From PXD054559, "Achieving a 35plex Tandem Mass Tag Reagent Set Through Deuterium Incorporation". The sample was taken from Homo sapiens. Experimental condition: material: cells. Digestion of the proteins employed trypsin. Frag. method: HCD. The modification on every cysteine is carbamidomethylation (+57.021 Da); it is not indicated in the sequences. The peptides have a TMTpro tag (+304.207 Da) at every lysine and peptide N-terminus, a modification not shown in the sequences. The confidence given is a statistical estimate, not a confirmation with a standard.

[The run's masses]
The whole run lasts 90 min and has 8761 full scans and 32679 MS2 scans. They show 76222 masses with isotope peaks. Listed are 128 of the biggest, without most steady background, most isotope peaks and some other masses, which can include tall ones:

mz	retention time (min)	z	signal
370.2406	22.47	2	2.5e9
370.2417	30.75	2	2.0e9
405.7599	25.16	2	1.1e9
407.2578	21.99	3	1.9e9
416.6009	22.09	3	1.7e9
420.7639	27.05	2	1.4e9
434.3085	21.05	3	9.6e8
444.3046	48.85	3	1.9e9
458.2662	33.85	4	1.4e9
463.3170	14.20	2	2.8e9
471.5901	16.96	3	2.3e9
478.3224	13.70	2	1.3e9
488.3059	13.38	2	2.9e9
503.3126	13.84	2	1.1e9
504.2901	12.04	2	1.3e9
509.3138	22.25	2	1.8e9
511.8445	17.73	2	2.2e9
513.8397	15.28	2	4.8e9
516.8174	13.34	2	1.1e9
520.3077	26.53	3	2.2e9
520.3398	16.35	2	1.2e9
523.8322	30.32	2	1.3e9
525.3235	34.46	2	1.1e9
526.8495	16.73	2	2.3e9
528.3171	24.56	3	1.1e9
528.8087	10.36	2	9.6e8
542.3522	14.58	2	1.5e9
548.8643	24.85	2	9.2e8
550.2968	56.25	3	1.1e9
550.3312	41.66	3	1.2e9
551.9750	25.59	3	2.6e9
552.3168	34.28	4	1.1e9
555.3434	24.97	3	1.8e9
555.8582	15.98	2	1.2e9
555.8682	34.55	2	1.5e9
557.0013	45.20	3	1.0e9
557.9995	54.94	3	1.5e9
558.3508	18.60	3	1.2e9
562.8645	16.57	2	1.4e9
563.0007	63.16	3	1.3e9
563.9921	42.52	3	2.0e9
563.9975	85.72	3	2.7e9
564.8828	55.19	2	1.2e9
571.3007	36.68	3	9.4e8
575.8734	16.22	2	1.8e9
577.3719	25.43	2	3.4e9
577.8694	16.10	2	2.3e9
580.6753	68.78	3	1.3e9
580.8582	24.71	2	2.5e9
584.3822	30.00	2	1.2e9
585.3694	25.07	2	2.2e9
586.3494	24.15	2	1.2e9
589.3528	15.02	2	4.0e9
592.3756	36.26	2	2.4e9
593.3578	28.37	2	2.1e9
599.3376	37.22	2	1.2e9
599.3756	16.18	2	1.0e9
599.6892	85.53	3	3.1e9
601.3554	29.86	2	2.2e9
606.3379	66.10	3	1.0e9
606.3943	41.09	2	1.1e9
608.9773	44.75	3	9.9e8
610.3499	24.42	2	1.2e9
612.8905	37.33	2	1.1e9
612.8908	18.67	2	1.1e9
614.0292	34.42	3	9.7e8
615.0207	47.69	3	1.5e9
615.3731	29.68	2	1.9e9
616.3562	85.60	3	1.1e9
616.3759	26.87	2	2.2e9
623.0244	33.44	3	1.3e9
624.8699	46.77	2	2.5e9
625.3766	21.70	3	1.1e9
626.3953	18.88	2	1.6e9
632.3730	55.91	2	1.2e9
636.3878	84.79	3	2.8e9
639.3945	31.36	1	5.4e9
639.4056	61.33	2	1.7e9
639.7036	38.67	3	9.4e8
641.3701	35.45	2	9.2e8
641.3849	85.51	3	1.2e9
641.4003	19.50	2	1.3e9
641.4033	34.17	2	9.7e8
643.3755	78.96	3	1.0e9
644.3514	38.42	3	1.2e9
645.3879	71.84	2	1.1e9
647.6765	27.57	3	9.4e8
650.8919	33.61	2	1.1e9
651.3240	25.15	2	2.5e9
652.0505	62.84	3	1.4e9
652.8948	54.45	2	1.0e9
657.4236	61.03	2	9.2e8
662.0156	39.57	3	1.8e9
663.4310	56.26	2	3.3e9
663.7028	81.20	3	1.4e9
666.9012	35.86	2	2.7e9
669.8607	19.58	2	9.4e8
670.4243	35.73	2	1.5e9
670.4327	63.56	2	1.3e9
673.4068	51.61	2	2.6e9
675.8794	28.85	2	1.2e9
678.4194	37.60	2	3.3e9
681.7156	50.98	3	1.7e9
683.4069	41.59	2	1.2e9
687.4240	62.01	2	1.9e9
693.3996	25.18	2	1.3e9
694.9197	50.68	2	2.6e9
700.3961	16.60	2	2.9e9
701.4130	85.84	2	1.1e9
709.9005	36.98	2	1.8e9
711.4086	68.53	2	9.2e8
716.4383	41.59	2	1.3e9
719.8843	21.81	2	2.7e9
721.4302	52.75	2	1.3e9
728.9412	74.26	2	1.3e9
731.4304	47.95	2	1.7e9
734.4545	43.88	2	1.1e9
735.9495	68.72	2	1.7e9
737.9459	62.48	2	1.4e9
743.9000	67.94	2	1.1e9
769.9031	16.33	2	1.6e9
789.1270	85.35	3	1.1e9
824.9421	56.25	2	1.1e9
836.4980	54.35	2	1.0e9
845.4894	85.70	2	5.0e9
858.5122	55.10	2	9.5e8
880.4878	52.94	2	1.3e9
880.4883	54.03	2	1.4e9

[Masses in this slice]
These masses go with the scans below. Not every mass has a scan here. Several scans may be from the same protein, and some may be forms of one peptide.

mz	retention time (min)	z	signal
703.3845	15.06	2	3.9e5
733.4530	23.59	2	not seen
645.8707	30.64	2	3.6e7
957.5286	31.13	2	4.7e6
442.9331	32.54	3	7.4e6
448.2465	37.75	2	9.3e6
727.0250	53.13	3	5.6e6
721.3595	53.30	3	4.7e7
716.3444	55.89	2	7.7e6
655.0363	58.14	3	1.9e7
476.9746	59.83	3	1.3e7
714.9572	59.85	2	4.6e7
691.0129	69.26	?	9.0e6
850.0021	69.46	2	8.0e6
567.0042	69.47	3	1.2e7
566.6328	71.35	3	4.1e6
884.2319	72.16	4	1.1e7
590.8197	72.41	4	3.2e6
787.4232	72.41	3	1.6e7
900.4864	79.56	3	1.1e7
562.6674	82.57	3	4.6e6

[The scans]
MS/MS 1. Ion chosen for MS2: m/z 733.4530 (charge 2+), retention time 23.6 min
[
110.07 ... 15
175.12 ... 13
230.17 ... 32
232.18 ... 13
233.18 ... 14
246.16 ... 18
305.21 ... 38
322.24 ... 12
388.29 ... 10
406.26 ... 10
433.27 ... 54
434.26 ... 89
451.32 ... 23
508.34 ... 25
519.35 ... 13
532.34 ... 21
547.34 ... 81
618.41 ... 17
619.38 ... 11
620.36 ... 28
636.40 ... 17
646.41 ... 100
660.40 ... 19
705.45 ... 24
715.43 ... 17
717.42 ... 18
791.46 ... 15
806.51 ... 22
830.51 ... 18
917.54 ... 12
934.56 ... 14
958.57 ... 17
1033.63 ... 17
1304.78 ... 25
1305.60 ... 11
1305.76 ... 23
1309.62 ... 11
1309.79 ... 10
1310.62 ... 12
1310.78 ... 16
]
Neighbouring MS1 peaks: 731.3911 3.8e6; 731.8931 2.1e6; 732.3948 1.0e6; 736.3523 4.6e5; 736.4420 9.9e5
Peak labels: y1 +K at 451.32, y2 +G at 508.34, y3 +Q at 636.40, y5 +GL at 806.51, y6 +Q at 934.56, y7 +V at 1033.63, b1 +Q at 433.27, b2 +V at 532.34, b3 +Q at 660.40, b4 +G at 717.42, b5 +L at 830.51, b6 +Q at 958.57, y3-NH3 at 619.38, y6-NH3 at 917.54, cleaved tag at 305.21
Top hit: QVQGLQGK
Est. probability: 99%
Other candidates: none close

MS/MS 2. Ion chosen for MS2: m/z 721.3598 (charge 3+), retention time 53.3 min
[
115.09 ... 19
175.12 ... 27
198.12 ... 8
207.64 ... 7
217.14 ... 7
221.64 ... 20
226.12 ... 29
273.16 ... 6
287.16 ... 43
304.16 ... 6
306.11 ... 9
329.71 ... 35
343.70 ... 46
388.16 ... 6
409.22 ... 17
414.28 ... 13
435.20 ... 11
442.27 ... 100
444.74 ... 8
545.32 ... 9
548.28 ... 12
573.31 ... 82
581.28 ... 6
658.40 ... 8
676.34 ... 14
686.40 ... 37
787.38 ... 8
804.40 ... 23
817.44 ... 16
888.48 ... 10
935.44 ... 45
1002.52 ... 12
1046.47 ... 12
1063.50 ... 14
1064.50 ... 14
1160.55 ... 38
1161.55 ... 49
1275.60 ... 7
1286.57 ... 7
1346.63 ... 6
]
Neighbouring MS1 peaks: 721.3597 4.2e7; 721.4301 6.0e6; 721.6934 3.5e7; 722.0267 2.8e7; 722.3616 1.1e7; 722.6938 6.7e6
Peak labels: y1 +R at 175.12, y2 +E at 304.16, y3 +M at 435.20, y4 +L at 548.28, y5 +Q at 676.34, y6 +Q at 804.40, y7 +M at 935.44, y8 +Q at 1063.50, y9 +P at 1160.55, b1 +H at 442.27, b1(2+) at 221.64, b2 +M at 573.31, b2(2+) at 287.16, b3 +I at 686.40, b3(2+) at 343.70, b4 +M at 817.44, b4(2+) at 409.22, b5 +A at 888.48, b5(2+) at 444.74, b6 +N at 1002.52, y6-NH3 at 787.38, y8-NH3 at 1046.47, a1 at 414.28, a2 at 545.32, a3 at 658.40, internal-PQ-CO at 198.12, internal-PQ at 226.12, internal-QMQ at 388.16, y8 iso1 at 1064.50, y9 iso1 at 1161.55
Top hit: HMIMANPQMQQLMER
Est. probability: 99%
Other candidates: none close

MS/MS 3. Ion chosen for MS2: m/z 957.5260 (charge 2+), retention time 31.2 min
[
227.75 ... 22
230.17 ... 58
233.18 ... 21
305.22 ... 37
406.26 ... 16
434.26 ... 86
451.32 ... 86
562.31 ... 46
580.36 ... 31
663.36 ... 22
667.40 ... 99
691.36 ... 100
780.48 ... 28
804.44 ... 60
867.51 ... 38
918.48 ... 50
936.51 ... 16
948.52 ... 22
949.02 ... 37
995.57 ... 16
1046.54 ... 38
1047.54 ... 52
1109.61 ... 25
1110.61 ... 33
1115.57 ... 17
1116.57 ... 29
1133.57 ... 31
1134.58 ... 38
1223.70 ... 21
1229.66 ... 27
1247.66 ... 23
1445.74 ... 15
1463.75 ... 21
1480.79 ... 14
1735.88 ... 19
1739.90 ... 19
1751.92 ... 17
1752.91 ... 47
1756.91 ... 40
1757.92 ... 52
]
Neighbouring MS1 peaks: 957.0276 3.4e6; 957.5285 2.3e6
Peak labels: y1 +K at 451.32, y2 +E at 580.36, y3 +S at 667.40, y4 +I at 780.48, y5 +S at 867.51, y6 +Q at 995.57, y7 +N at 1109.61, b1 +E at 434.26, b2 +Q at 562.31, b3 +E at 691.36, b4 +L at 804.44, b5 +N at 918.48, b6 +Q at 1046.54, b7 +S at 1133.57, b7-H2O at 1115.57, a1 at 406.26, a3 at 663.36, parent-NH3(2+) at 948.52, cleaved tag at 305.22, parent-NH3(2+) iso1 at 949.02, b6 iso1 at 1047.54, y7 iso1 at 1110.61, b7-H2O iso1 at 1116.57, b7 iso1 at 1134.58
Top hit: EQELNQSISEK at M+1
Est. probability: 99%
Other candidates: none close

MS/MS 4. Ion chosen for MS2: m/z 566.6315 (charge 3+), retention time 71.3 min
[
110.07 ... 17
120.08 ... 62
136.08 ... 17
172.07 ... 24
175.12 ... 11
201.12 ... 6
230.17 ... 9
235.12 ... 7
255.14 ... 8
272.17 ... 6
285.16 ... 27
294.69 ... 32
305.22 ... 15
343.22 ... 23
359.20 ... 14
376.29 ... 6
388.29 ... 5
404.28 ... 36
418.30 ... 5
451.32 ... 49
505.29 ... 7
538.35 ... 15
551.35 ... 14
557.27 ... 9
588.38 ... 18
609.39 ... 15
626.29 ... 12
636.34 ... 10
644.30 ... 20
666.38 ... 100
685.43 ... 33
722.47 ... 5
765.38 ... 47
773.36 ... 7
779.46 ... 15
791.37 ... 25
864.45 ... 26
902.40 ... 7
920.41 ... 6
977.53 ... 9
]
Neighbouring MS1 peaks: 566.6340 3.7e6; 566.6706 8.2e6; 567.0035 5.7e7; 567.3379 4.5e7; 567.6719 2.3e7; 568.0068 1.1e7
Peak labels: y1 +R at 175.12, y2 +P at 272.17, y3 +S at 359.20, y5 +T(-18.01)D at 557.27, y6 +S at 644.30, y7 +F at 791.37, b1 +V at 404.28, b2 +F at 551.35, b3 +D at 666.38, b4 +L at 779.46, y2-NH3 at 255.14, y6-H2O at 626.29, y7-H2O at 773.36, y8-NH3 at 902.40, a1 at 376.29, Imm-F at 120.08, cleaved tag at 305.22
Top hit: VFDLQFST(-18.01)DSPR
Est. probability: 55%
Other candidates: VFDLQFSTD(-18.01)SPR, 30%; VFDLQFS(-18.01)TDSPR, 5%
Same sequence; the site is what is uncertain.

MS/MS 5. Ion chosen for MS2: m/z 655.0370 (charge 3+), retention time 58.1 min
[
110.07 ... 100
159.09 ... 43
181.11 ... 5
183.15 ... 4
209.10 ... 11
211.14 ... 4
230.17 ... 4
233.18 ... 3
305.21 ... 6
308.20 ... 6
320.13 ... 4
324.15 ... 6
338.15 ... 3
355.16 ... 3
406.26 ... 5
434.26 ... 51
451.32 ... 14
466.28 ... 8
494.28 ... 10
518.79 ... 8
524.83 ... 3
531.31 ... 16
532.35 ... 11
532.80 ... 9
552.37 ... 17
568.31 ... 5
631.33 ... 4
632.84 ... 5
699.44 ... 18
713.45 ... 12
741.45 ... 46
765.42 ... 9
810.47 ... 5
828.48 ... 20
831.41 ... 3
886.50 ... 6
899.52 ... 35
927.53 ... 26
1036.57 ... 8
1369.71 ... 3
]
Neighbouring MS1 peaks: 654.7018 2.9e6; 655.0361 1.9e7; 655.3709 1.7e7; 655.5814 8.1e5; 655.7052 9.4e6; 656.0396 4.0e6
Peak labels: y1 +K at 451.32, y2 +T at 552.37, y3 +F at 699.44, y4 +E at 828.48, y5 +A at 899.52, y6 +H at 1036.57, y6(2+) at 518.79, y10(2+) at 765.42, b1 +E at 434.26, b2 +P at 531.31, b4 +PL at 741.45, b5 +W at 927.53, b6(2+) +H at 532.80, b7(2+) +A at 568.31, b8(2+) +E at 632.84, y4-H2O at 810.47, a1 at 406.26, a4 at 713.45, internal-HA-CO at 181.11, internal-PL-CO at 183.15, internal-HA at 209.10, internal-PL at 211.14, internal-PPL at 308.20, internal-HAE-H2O at 320.13, internal-WH at 324.15, internal-HAE at 338.15, internal-PPLW at 494.28, internal-PPLWH at 631.33, Imm-H at 110.07, Imm-W at 159.09, cleaved tag at 305.21
Top hit: EPPLWHAEFTK
Est. probability: 99%
Other candidates: none close

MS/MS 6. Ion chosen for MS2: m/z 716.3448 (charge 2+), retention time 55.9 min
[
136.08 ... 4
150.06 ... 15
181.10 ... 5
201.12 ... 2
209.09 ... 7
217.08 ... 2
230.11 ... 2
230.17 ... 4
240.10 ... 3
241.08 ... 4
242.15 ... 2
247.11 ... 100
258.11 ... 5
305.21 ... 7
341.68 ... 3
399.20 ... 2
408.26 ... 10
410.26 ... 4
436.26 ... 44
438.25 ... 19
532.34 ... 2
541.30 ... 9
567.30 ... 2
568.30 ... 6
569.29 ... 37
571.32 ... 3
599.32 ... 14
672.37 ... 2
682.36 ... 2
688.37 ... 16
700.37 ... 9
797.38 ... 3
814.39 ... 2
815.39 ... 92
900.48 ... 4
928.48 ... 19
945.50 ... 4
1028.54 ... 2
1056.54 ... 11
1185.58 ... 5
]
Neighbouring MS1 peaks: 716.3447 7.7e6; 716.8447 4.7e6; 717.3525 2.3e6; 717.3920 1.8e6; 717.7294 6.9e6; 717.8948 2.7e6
Peak labels: y1 +M at 150.06, y2 +P at 247.11, b1 +M at 436.26, b2 +Y at 599.32, b3 +T at 700.37, b4 +D at 815.39, b5 +I at 928.48, b6 +Q at 1056.54, b7 +E at 1185.58, b3-H2O at 682.36, b4-H2O at 797.38, a1 at 408.26, a2 at 571.32, a3 at 672.37, a5 at 900.48, a6 at 1028.54, internal-TD at 217.08, internal-QE-CO at 230.11, internal-QE-H2O at 240.10, internal-IQ at 242.15, internal-QE at 258.11, Imm-Y at 136.08, cleaved tag at 305.21
Top hit: MYTDIQEPM
Est. probability: 99%
Other candidates: none close

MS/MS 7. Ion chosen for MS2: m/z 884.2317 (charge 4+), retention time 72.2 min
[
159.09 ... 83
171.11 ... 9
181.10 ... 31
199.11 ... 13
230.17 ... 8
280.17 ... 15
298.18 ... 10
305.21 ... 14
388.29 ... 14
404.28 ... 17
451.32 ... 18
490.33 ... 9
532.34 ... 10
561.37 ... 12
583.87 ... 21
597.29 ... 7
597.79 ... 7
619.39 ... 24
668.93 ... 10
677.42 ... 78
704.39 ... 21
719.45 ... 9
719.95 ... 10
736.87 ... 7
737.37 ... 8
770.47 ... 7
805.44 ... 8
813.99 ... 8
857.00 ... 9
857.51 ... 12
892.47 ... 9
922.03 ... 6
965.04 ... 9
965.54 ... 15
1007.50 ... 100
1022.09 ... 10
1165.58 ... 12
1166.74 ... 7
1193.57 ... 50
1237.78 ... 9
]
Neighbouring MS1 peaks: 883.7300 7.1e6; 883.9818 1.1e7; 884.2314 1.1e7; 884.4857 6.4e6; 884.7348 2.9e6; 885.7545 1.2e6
Peak labels: y1 +K at 451.32, y3 +PE at 677.42, y5 +GK at 1166.74, y5(2+) at 583.87, y6 +A at 1237.78, y6(2+) at 619.39, y7(2+) +V at 668.93, y8(2+) +T at 719.45, y11(2+) +SST at 857.00, y13(2+) +SE at 965.04, b1 +V at 404.28, b3 +GA at 532.34, b5 +GD at 704.39, b6 +T at 805.44, b7 +S at 892.47, b8 +D at 1007.50, b9 +W at 1193.57, a9 at 1165.58, internal-VA at 171.11, internal-PT-H2O at 181.10, internal-PT at 199.11, internal-PTV-H2O at 280.17, internal-PTV at 298.18, internal-GK at 490.33, internal-AGK at 561.37, Imm-W at 159.09, cleaved tag at 305.21, y8(2+) iso1 at 719.95, y11(2+) iso1 at 857.51, y13(2+) iso1 at 965.54
Top hit: VGAGDTSDWPTVLSESSTTVAGKPEK at M+2
Est. probability: 99%
Other candidates: none close

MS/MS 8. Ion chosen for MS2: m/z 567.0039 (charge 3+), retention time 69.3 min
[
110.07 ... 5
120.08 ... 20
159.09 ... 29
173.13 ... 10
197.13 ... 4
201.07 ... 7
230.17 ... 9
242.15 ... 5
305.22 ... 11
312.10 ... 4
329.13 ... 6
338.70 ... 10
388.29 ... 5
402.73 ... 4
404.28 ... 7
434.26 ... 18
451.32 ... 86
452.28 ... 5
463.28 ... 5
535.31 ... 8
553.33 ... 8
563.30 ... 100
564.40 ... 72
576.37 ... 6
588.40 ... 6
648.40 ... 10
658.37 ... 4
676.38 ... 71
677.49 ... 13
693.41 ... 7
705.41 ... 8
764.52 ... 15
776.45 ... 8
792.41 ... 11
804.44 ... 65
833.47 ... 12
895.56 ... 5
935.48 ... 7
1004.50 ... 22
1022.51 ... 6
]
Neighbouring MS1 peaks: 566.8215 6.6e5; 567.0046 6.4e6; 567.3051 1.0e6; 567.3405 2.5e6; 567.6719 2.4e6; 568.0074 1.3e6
Peak labels: y1 +K at 451.32, y2 +L at 564.40, y3 +L at 677.49, y4 +S at 764.52, y5 +M at 895.56, b1 +E at 434.26, b2 +E at 563.30, b3 +L at 676.38, b4 +Q at 804.44, b5 +M at 935.48, b6 +S at 1022.51, b3-H2O at 658.37, b6-H2O at 1004.50, a2 at 535.31, a4 at 776.45, internal-LQ at 242.15, cleaved tag at 305.22
Top hit: EELQMSLLK
Est. probability: 99%
Other candidates: none close

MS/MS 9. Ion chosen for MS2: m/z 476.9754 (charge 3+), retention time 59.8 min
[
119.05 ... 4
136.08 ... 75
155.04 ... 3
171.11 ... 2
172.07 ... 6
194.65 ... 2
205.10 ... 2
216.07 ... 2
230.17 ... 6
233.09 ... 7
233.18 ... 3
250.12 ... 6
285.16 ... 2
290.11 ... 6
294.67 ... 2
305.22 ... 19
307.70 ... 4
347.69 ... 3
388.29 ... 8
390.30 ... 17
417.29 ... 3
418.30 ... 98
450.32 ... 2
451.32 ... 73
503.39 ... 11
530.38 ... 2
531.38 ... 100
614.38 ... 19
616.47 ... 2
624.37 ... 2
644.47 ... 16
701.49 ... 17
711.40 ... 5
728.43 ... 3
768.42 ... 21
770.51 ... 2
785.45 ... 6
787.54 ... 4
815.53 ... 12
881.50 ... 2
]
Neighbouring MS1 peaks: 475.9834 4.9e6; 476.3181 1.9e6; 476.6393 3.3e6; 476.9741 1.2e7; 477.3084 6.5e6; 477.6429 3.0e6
Peak labels: y1 +K at 451.32, y2 +Y at 614.38, y2(2+) at 307.70, y3 +N at 728.43, y4 +G at 785.45, b1 +L at 418.30, b2 +I at 531.38, b3 +L at 644.47, b4 +G at 701.49, b5 +N at 815.53, y3-NH3 at 711.40, y4-NH3 at 768.42, y5-NH3 at 881.50, a1 at 390.30, a2 at 503.39, a3 at 616.47, a5 at 787.54, internal-LG at 171.11, internal-GN at 172.07, internal-LGN at 285.16, Imm-Y at 136.08, cleaved tag at 305.22
Top hit: LILGNYK
Est. probability: 99%
Other candidates: none close

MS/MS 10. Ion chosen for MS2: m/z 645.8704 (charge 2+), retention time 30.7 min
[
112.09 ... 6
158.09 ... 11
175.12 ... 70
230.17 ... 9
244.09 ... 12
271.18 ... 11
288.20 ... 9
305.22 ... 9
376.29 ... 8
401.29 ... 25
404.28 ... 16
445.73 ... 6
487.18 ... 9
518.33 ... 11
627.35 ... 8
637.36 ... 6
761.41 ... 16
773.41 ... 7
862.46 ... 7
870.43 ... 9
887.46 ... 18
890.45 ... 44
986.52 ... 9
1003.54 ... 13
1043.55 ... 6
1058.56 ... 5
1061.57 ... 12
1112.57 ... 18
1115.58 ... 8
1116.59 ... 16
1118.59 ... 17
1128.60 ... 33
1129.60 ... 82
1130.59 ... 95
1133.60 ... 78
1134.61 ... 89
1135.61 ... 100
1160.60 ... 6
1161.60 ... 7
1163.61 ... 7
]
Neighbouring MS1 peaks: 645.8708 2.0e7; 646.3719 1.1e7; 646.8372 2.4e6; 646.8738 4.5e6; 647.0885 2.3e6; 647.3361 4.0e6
Peak labels: y1 +R at 175.12, y2 +L at 288.20, y3 +L at 401.29, y6 +ENE at 773.41, y7 +N at 887.46, b1 +V at 404.28, b2 +N at 518.33, b4 +EN at 761.41, b5 +E at 890.45, b6 +L at 1003.54, y1-NH3 at 158.09, y2-NH3 at 271.18, y5-NH3 at 627.35, y7-NH3 at 870.43, a1 at 376.29, a5 at 862.46, parent-NH3(2+) at 637.36, internal-NENE at 487.18, Imm-R-NH3 at 112.09, cleaved tag at 305.22
Top hit: VNENELLR
Est. probability: 99%
Other candidates: none close

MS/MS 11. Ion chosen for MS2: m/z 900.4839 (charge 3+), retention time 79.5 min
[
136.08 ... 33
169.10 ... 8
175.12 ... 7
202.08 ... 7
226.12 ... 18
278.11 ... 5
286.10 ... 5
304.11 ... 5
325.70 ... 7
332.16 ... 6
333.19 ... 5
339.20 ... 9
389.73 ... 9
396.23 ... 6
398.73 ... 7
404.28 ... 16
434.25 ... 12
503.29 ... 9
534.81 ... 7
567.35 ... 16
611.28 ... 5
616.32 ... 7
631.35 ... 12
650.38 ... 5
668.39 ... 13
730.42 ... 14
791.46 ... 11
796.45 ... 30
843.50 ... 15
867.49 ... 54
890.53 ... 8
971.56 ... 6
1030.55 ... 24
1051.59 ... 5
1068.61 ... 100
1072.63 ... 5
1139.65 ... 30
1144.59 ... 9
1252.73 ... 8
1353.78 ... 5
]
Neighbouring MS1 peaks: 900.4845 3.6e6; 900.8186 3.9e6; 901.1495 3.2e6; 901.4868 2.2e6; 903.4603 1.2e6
Peak labels: y1 +R at 175.12, y3 +AS at 333.19, y5 +GL at 503.29, y6 +Q at 631.35, y7 +V at 730.42, y8 +L at 843.50, y9 +Q at 971.56, y10 +P at 1068.61, y10(2+) at 534.81, y11 +A at 1139.65, y12 +L at 1252.73, y13 +T at 1353.78, b1 +V at 404.28, b2 +Y at 567.35, b3 +T at 668.39, b4 +Q at 796.45, b5 +A at 867.49, b6 +Y at 1030.55, b7 +N at 1144.59, y10-NH3 at 1051.59, b3-H2O at 650.38, internal-AP at 169.10, internal-NS at 202.08, internal-PQ at 226.12, internal-YN at 278.11, internal-SDT-H2O at 286.10, internal-SDT at 304.11, internal-PQL at 339.20, Imm-Y at 136.08
Top hit: VYTQAYNSDTLAPQLVQGLASR
Est. probability: 99%
Other candidates: none close

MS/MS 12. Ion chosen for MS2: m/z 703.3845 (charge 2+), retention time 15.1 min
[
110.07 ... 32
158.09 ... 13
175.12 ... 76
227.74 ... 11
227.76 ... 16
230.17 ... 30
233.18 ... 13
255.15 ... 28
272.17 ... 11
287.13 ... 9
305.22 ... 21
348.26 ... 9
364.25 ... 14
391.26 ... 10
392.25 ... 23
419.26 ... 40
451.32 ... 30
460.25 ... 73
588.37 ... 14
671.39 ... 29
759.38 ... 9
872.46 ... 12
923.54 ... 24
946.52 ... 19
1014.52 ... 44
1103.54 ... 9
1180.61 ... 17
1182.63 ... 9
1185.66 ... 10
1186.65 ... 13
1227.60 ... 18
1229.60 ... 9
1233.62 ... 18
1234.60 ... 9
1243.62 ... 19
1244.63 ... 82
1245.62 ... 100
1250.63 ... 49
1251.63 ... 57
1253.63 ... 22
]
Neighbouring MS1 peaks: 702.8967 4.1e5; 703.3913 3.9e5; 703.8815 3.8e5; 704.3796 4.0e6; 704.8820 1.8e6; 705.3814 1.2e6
Peak labels: y1 +R at 175.12, y2 +P at 272.17, y4 +TS at 460.25, y10 at 1014.52, b1 +S at 392.25, b3 +PV at 588.37, b7 at 946.52, y1-NH3 at 158.09, y2-NH3 at 255.15, a1 at 364.25, cleaved tag at 305.22
Top hit: SPVVSGDTSPR
Est. probability: 80%
Other candidates: none close

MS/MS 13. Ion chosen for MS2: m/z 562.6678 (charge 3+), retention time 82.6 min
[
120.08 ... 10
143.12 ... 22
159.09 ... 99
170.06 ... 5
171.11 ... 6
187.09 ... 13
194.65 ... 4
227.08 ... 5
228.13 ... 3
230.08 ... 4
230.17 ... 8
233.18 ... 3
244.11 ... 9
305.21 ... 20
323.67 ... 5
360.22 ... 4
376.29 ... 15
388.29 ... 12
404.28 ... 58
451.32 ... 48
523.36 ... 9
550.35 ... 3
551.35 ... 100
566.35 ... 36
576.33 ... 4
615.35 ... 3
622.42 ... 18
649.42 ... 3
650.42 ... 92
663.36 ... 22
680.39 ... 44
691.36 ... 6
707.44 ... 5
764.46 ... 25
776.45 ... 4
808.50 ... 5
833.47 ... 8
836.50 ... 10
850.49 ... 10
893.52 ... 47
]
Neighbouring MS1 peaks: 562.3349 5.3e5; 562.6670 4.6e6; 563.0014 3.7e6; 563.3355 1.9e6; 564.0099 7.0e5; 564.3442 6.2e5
Peak labels: y1 +K at 451.32, y2 +D at 566.35, y3 +N at 680.39, y5 +GL at 850.49, b1 +V at 404.28, b2 +F at 551.35, b3 +V at 650.42, b4 +W at 836.50, b5 +G at 893.52, y3-NH3 at 663.36, y4-NH3 at 776.45, y5-NH3 at 833.47, a1 at 376.29, a2 at 523.36, a3 at 622.42, a4 at 808.50, internal-GL-CO at 143.12, internal-GL at 171.11, internal-LN at 228.13, internal-ND at 230.08, internal-WG at 244.11, Imm-F at 120.08, Imm-W at 159.09, cleaved tag at 305.21
Top hit: VFVWGLNDK
Est. probability: 99%
Other candidates: none close

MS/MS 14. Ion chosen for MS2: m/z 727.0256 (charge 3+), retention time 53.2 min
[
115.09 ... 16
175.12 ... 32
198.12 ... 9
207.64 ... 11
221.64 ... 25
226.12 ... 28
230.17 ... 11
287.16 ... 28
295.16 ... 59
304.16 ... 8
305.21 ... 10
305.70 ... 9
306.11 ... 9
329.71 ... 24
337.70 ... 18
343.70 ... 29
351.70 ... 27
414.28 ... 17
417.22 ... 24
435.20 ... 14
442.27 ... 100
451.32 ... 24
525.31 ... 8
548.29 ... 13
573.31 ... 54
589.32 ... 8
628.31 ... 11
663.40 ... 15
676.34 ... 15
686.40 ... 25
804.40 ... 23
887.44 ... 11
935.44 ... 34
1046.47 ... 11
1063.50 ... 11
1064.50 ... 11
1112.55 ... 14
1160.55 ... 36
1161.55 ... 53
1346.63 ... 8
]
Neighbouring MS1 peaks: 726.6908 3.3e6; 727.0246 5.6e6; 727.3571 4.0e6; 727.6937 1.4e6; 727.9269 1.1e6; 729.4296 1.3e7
Peak labels: y1 +R at 175.12, y2 +E at 304.16, y3 +M at 435.20, y4 +L at 548.29, y5 +Q at 676.34, y6 +Q at 804.40, y7 +M at 935.44, y8 +Q at 1063.50, y9 +P at 1160.55, b1 +H at 442.27, b1(2+) at 221.64, b2 +M at 573.31, b2(2+) at 287.16, b3 +I at 686.40, b3(2+) at 343.70, b4(2+) +M(+15.99) at 417.22, y8-NH3 at 1046.47, a1 at 414.28, internal-PQ-CO at 198.12, internal-PQ at 226.12, cleaved tag at 305.21, y8 iso1 at 1064.50, y9 iso1 at 1161.55
Top hit: HMIM(+15.99)ANPQMQQLMER at M+1
Est. probability: 90%
Other candidates: HMIM(+15.99)AN(+0.98)PQMQQLMER, 5%
The 1 Da shift has two readings: isotope or deamidation.

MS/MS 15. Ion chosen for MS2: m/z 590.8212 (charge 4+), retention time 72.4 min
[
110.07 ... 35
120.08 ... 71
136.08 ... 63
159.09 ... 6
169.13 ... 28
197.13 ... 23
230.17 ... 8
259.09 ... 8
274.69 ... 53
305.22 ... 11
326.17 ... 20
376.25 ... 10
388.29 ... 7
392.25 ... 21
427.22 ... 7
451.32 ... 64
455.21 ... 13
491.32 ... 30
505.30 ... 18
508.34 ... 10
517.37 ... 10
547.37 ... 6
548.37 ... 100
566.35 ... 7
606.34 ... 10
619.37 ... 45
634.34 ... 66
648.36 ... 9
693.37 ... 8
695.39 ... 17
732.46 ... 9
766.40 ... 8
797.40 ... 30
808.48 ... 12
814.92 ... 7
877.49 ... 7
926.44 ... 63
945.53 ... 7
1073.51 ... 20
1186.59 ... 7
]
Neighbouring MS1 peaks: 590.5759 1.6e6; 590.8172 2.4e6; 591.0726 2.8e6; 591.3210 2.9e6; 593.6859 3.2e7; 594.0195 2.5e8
Peak labels: y1 +K at 451.32, y2 +P at 548.37, y2(2+) at 274.69, y5 +EEA at 877.49, b1 +A at 376.25, b2 +E at 505.30, b3 +E at 634.34, b4 +Y at 797.40, b5 +E at 926.44, b6 +F at 1073.51, b7 +L at 1186.59, a3 at 606.34, internal-PV-CO at 169.13, internal-PV at 197.13, internal-EE at 259.09, internal-PVE at 326.17, internal-TPVE at 427.22, internal-PVEE at 455.21, Imm-F at 120.08, Imm-Y at 136.08, cleaved tag at 305.22
Top hit: AEEYEFLTPVEEAPK
Est. probability: 99%
Other candidates: none close

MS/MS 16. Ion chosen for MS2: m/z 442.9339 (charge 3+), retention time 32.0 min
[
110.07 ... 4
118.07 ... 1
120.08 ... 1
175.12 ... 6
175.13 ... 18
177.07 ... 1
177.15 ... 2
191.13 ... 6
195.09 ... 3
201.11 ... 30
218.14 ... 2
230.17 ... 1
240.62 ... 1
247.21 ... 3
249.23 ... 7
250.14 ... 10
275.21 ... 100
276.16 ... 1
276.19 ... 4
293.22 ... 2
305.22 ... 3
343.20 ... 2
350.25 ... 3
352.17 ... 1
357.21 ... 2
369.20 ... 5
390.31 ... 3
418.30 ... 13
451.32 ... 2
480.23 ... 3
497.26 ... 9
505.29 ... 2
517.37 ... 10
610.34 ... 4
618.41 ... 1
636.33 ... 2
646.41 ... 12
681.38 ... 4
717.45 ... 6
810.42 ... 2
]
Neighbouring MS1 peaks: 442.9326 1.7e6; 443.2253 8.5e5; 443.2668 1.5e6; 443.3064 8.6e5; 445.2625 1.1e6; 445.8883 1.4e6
Peak labels: y1 +R at 175.12, y3 +GH at 369.20, y4 +Q at 497.26, y5 +L at 610.34, y6 +A at 681.38, y7 +E at 810.42, b1 +L at 418.30, b2 +V at 517.37, b3 +E at 646.41, b4 +A at 717.45, y3-NH3 at 352.17, y4-NH3 at 480.23, y4-NH3(2+) at 240.62, a1 at 390.31, a3 at 618.41, Imm-H at 110.07, cleaved tag at 305.22
Top hit: LVEALQGHR
Est. probability: 99%
Other candidates: none close

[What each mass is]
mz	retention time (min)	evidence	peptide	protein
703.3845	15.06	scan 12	SPVVSGDTSPR (uncertain)	MAPT, if the peptide is right
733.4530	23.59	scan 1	QVQGLQGK	HERC2
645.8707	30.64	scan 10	VNENELLR	TRIP11
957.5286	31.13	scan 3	EQELNQSISEK at M+1	TRIP11
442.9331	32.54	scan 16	LVEALQGHR	HERC2
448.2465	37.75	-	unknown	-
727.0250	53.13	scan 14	HMIM(+15.99)ANPQMQQLMER at M+1	UBQLN4
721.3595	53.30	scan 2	HMIMANPQMQQLMER	UBQLN4
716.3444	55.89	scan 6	MYTDIQEPM	UBQLN4 (or a close relative)
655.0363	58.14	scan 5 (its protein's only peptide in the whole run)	EPPLWHAEFTK	RGPD4 (or a close relative) (rests on one peptide)
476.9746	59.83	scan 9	LILGNYK	ACSL4
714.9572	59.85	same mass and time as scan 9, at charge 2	LILGNYK	ACSL4
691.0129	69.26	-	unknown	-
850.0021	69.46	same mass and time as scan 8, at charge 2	EELQMSLLK	TRIP11
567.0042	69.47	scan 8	EELQMSLLK	TRIP11
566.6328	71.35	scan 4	VFDLQFST(-18.01)DSPR (site uncertain)	NCAPH
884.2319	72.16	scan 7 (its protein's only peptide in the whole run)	VGAGDTSDWPTVLSESSTTVAGKPEK at M+2	SPINDOC (rests on one peptide)
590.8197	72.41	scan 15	AEEYEFLTPVEEAPK	ARHGDIA
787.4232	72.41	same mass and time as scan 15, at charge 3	AEEYEFLTPVEEAPK	ARHGDIA
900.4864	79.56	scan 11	VYTQAYNSDTLAPQLVQGLASR	HERC2
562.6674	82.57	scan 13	VFVWGLNDK	HERC2

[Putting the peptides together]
- Scans 1, 11, 13 and 16: 4 peptides of E3 ubiquitin-protein ligase HERC2 (HERC2, O95714). These scans cover residues 472-493, 2961-2969, 4136-4144 and 4242-4249 of its 4834 residues.
- Scans 2, 6 and 14: 2 peptides of Ubiquilin-4 (UBQLN4, Q9NRR5). These scans cover residues 217-231 and 285-293 of its 601 residues. 1 of the peptides could also come from a close relative.
- Scans 3, 8 and 10: 3 peptides of Thyroid receptor-interacting protein 11 (TRIP11, Q15643). These scans cover residues 439-447, 480-490 and 1434-1441 of its 1979 residues.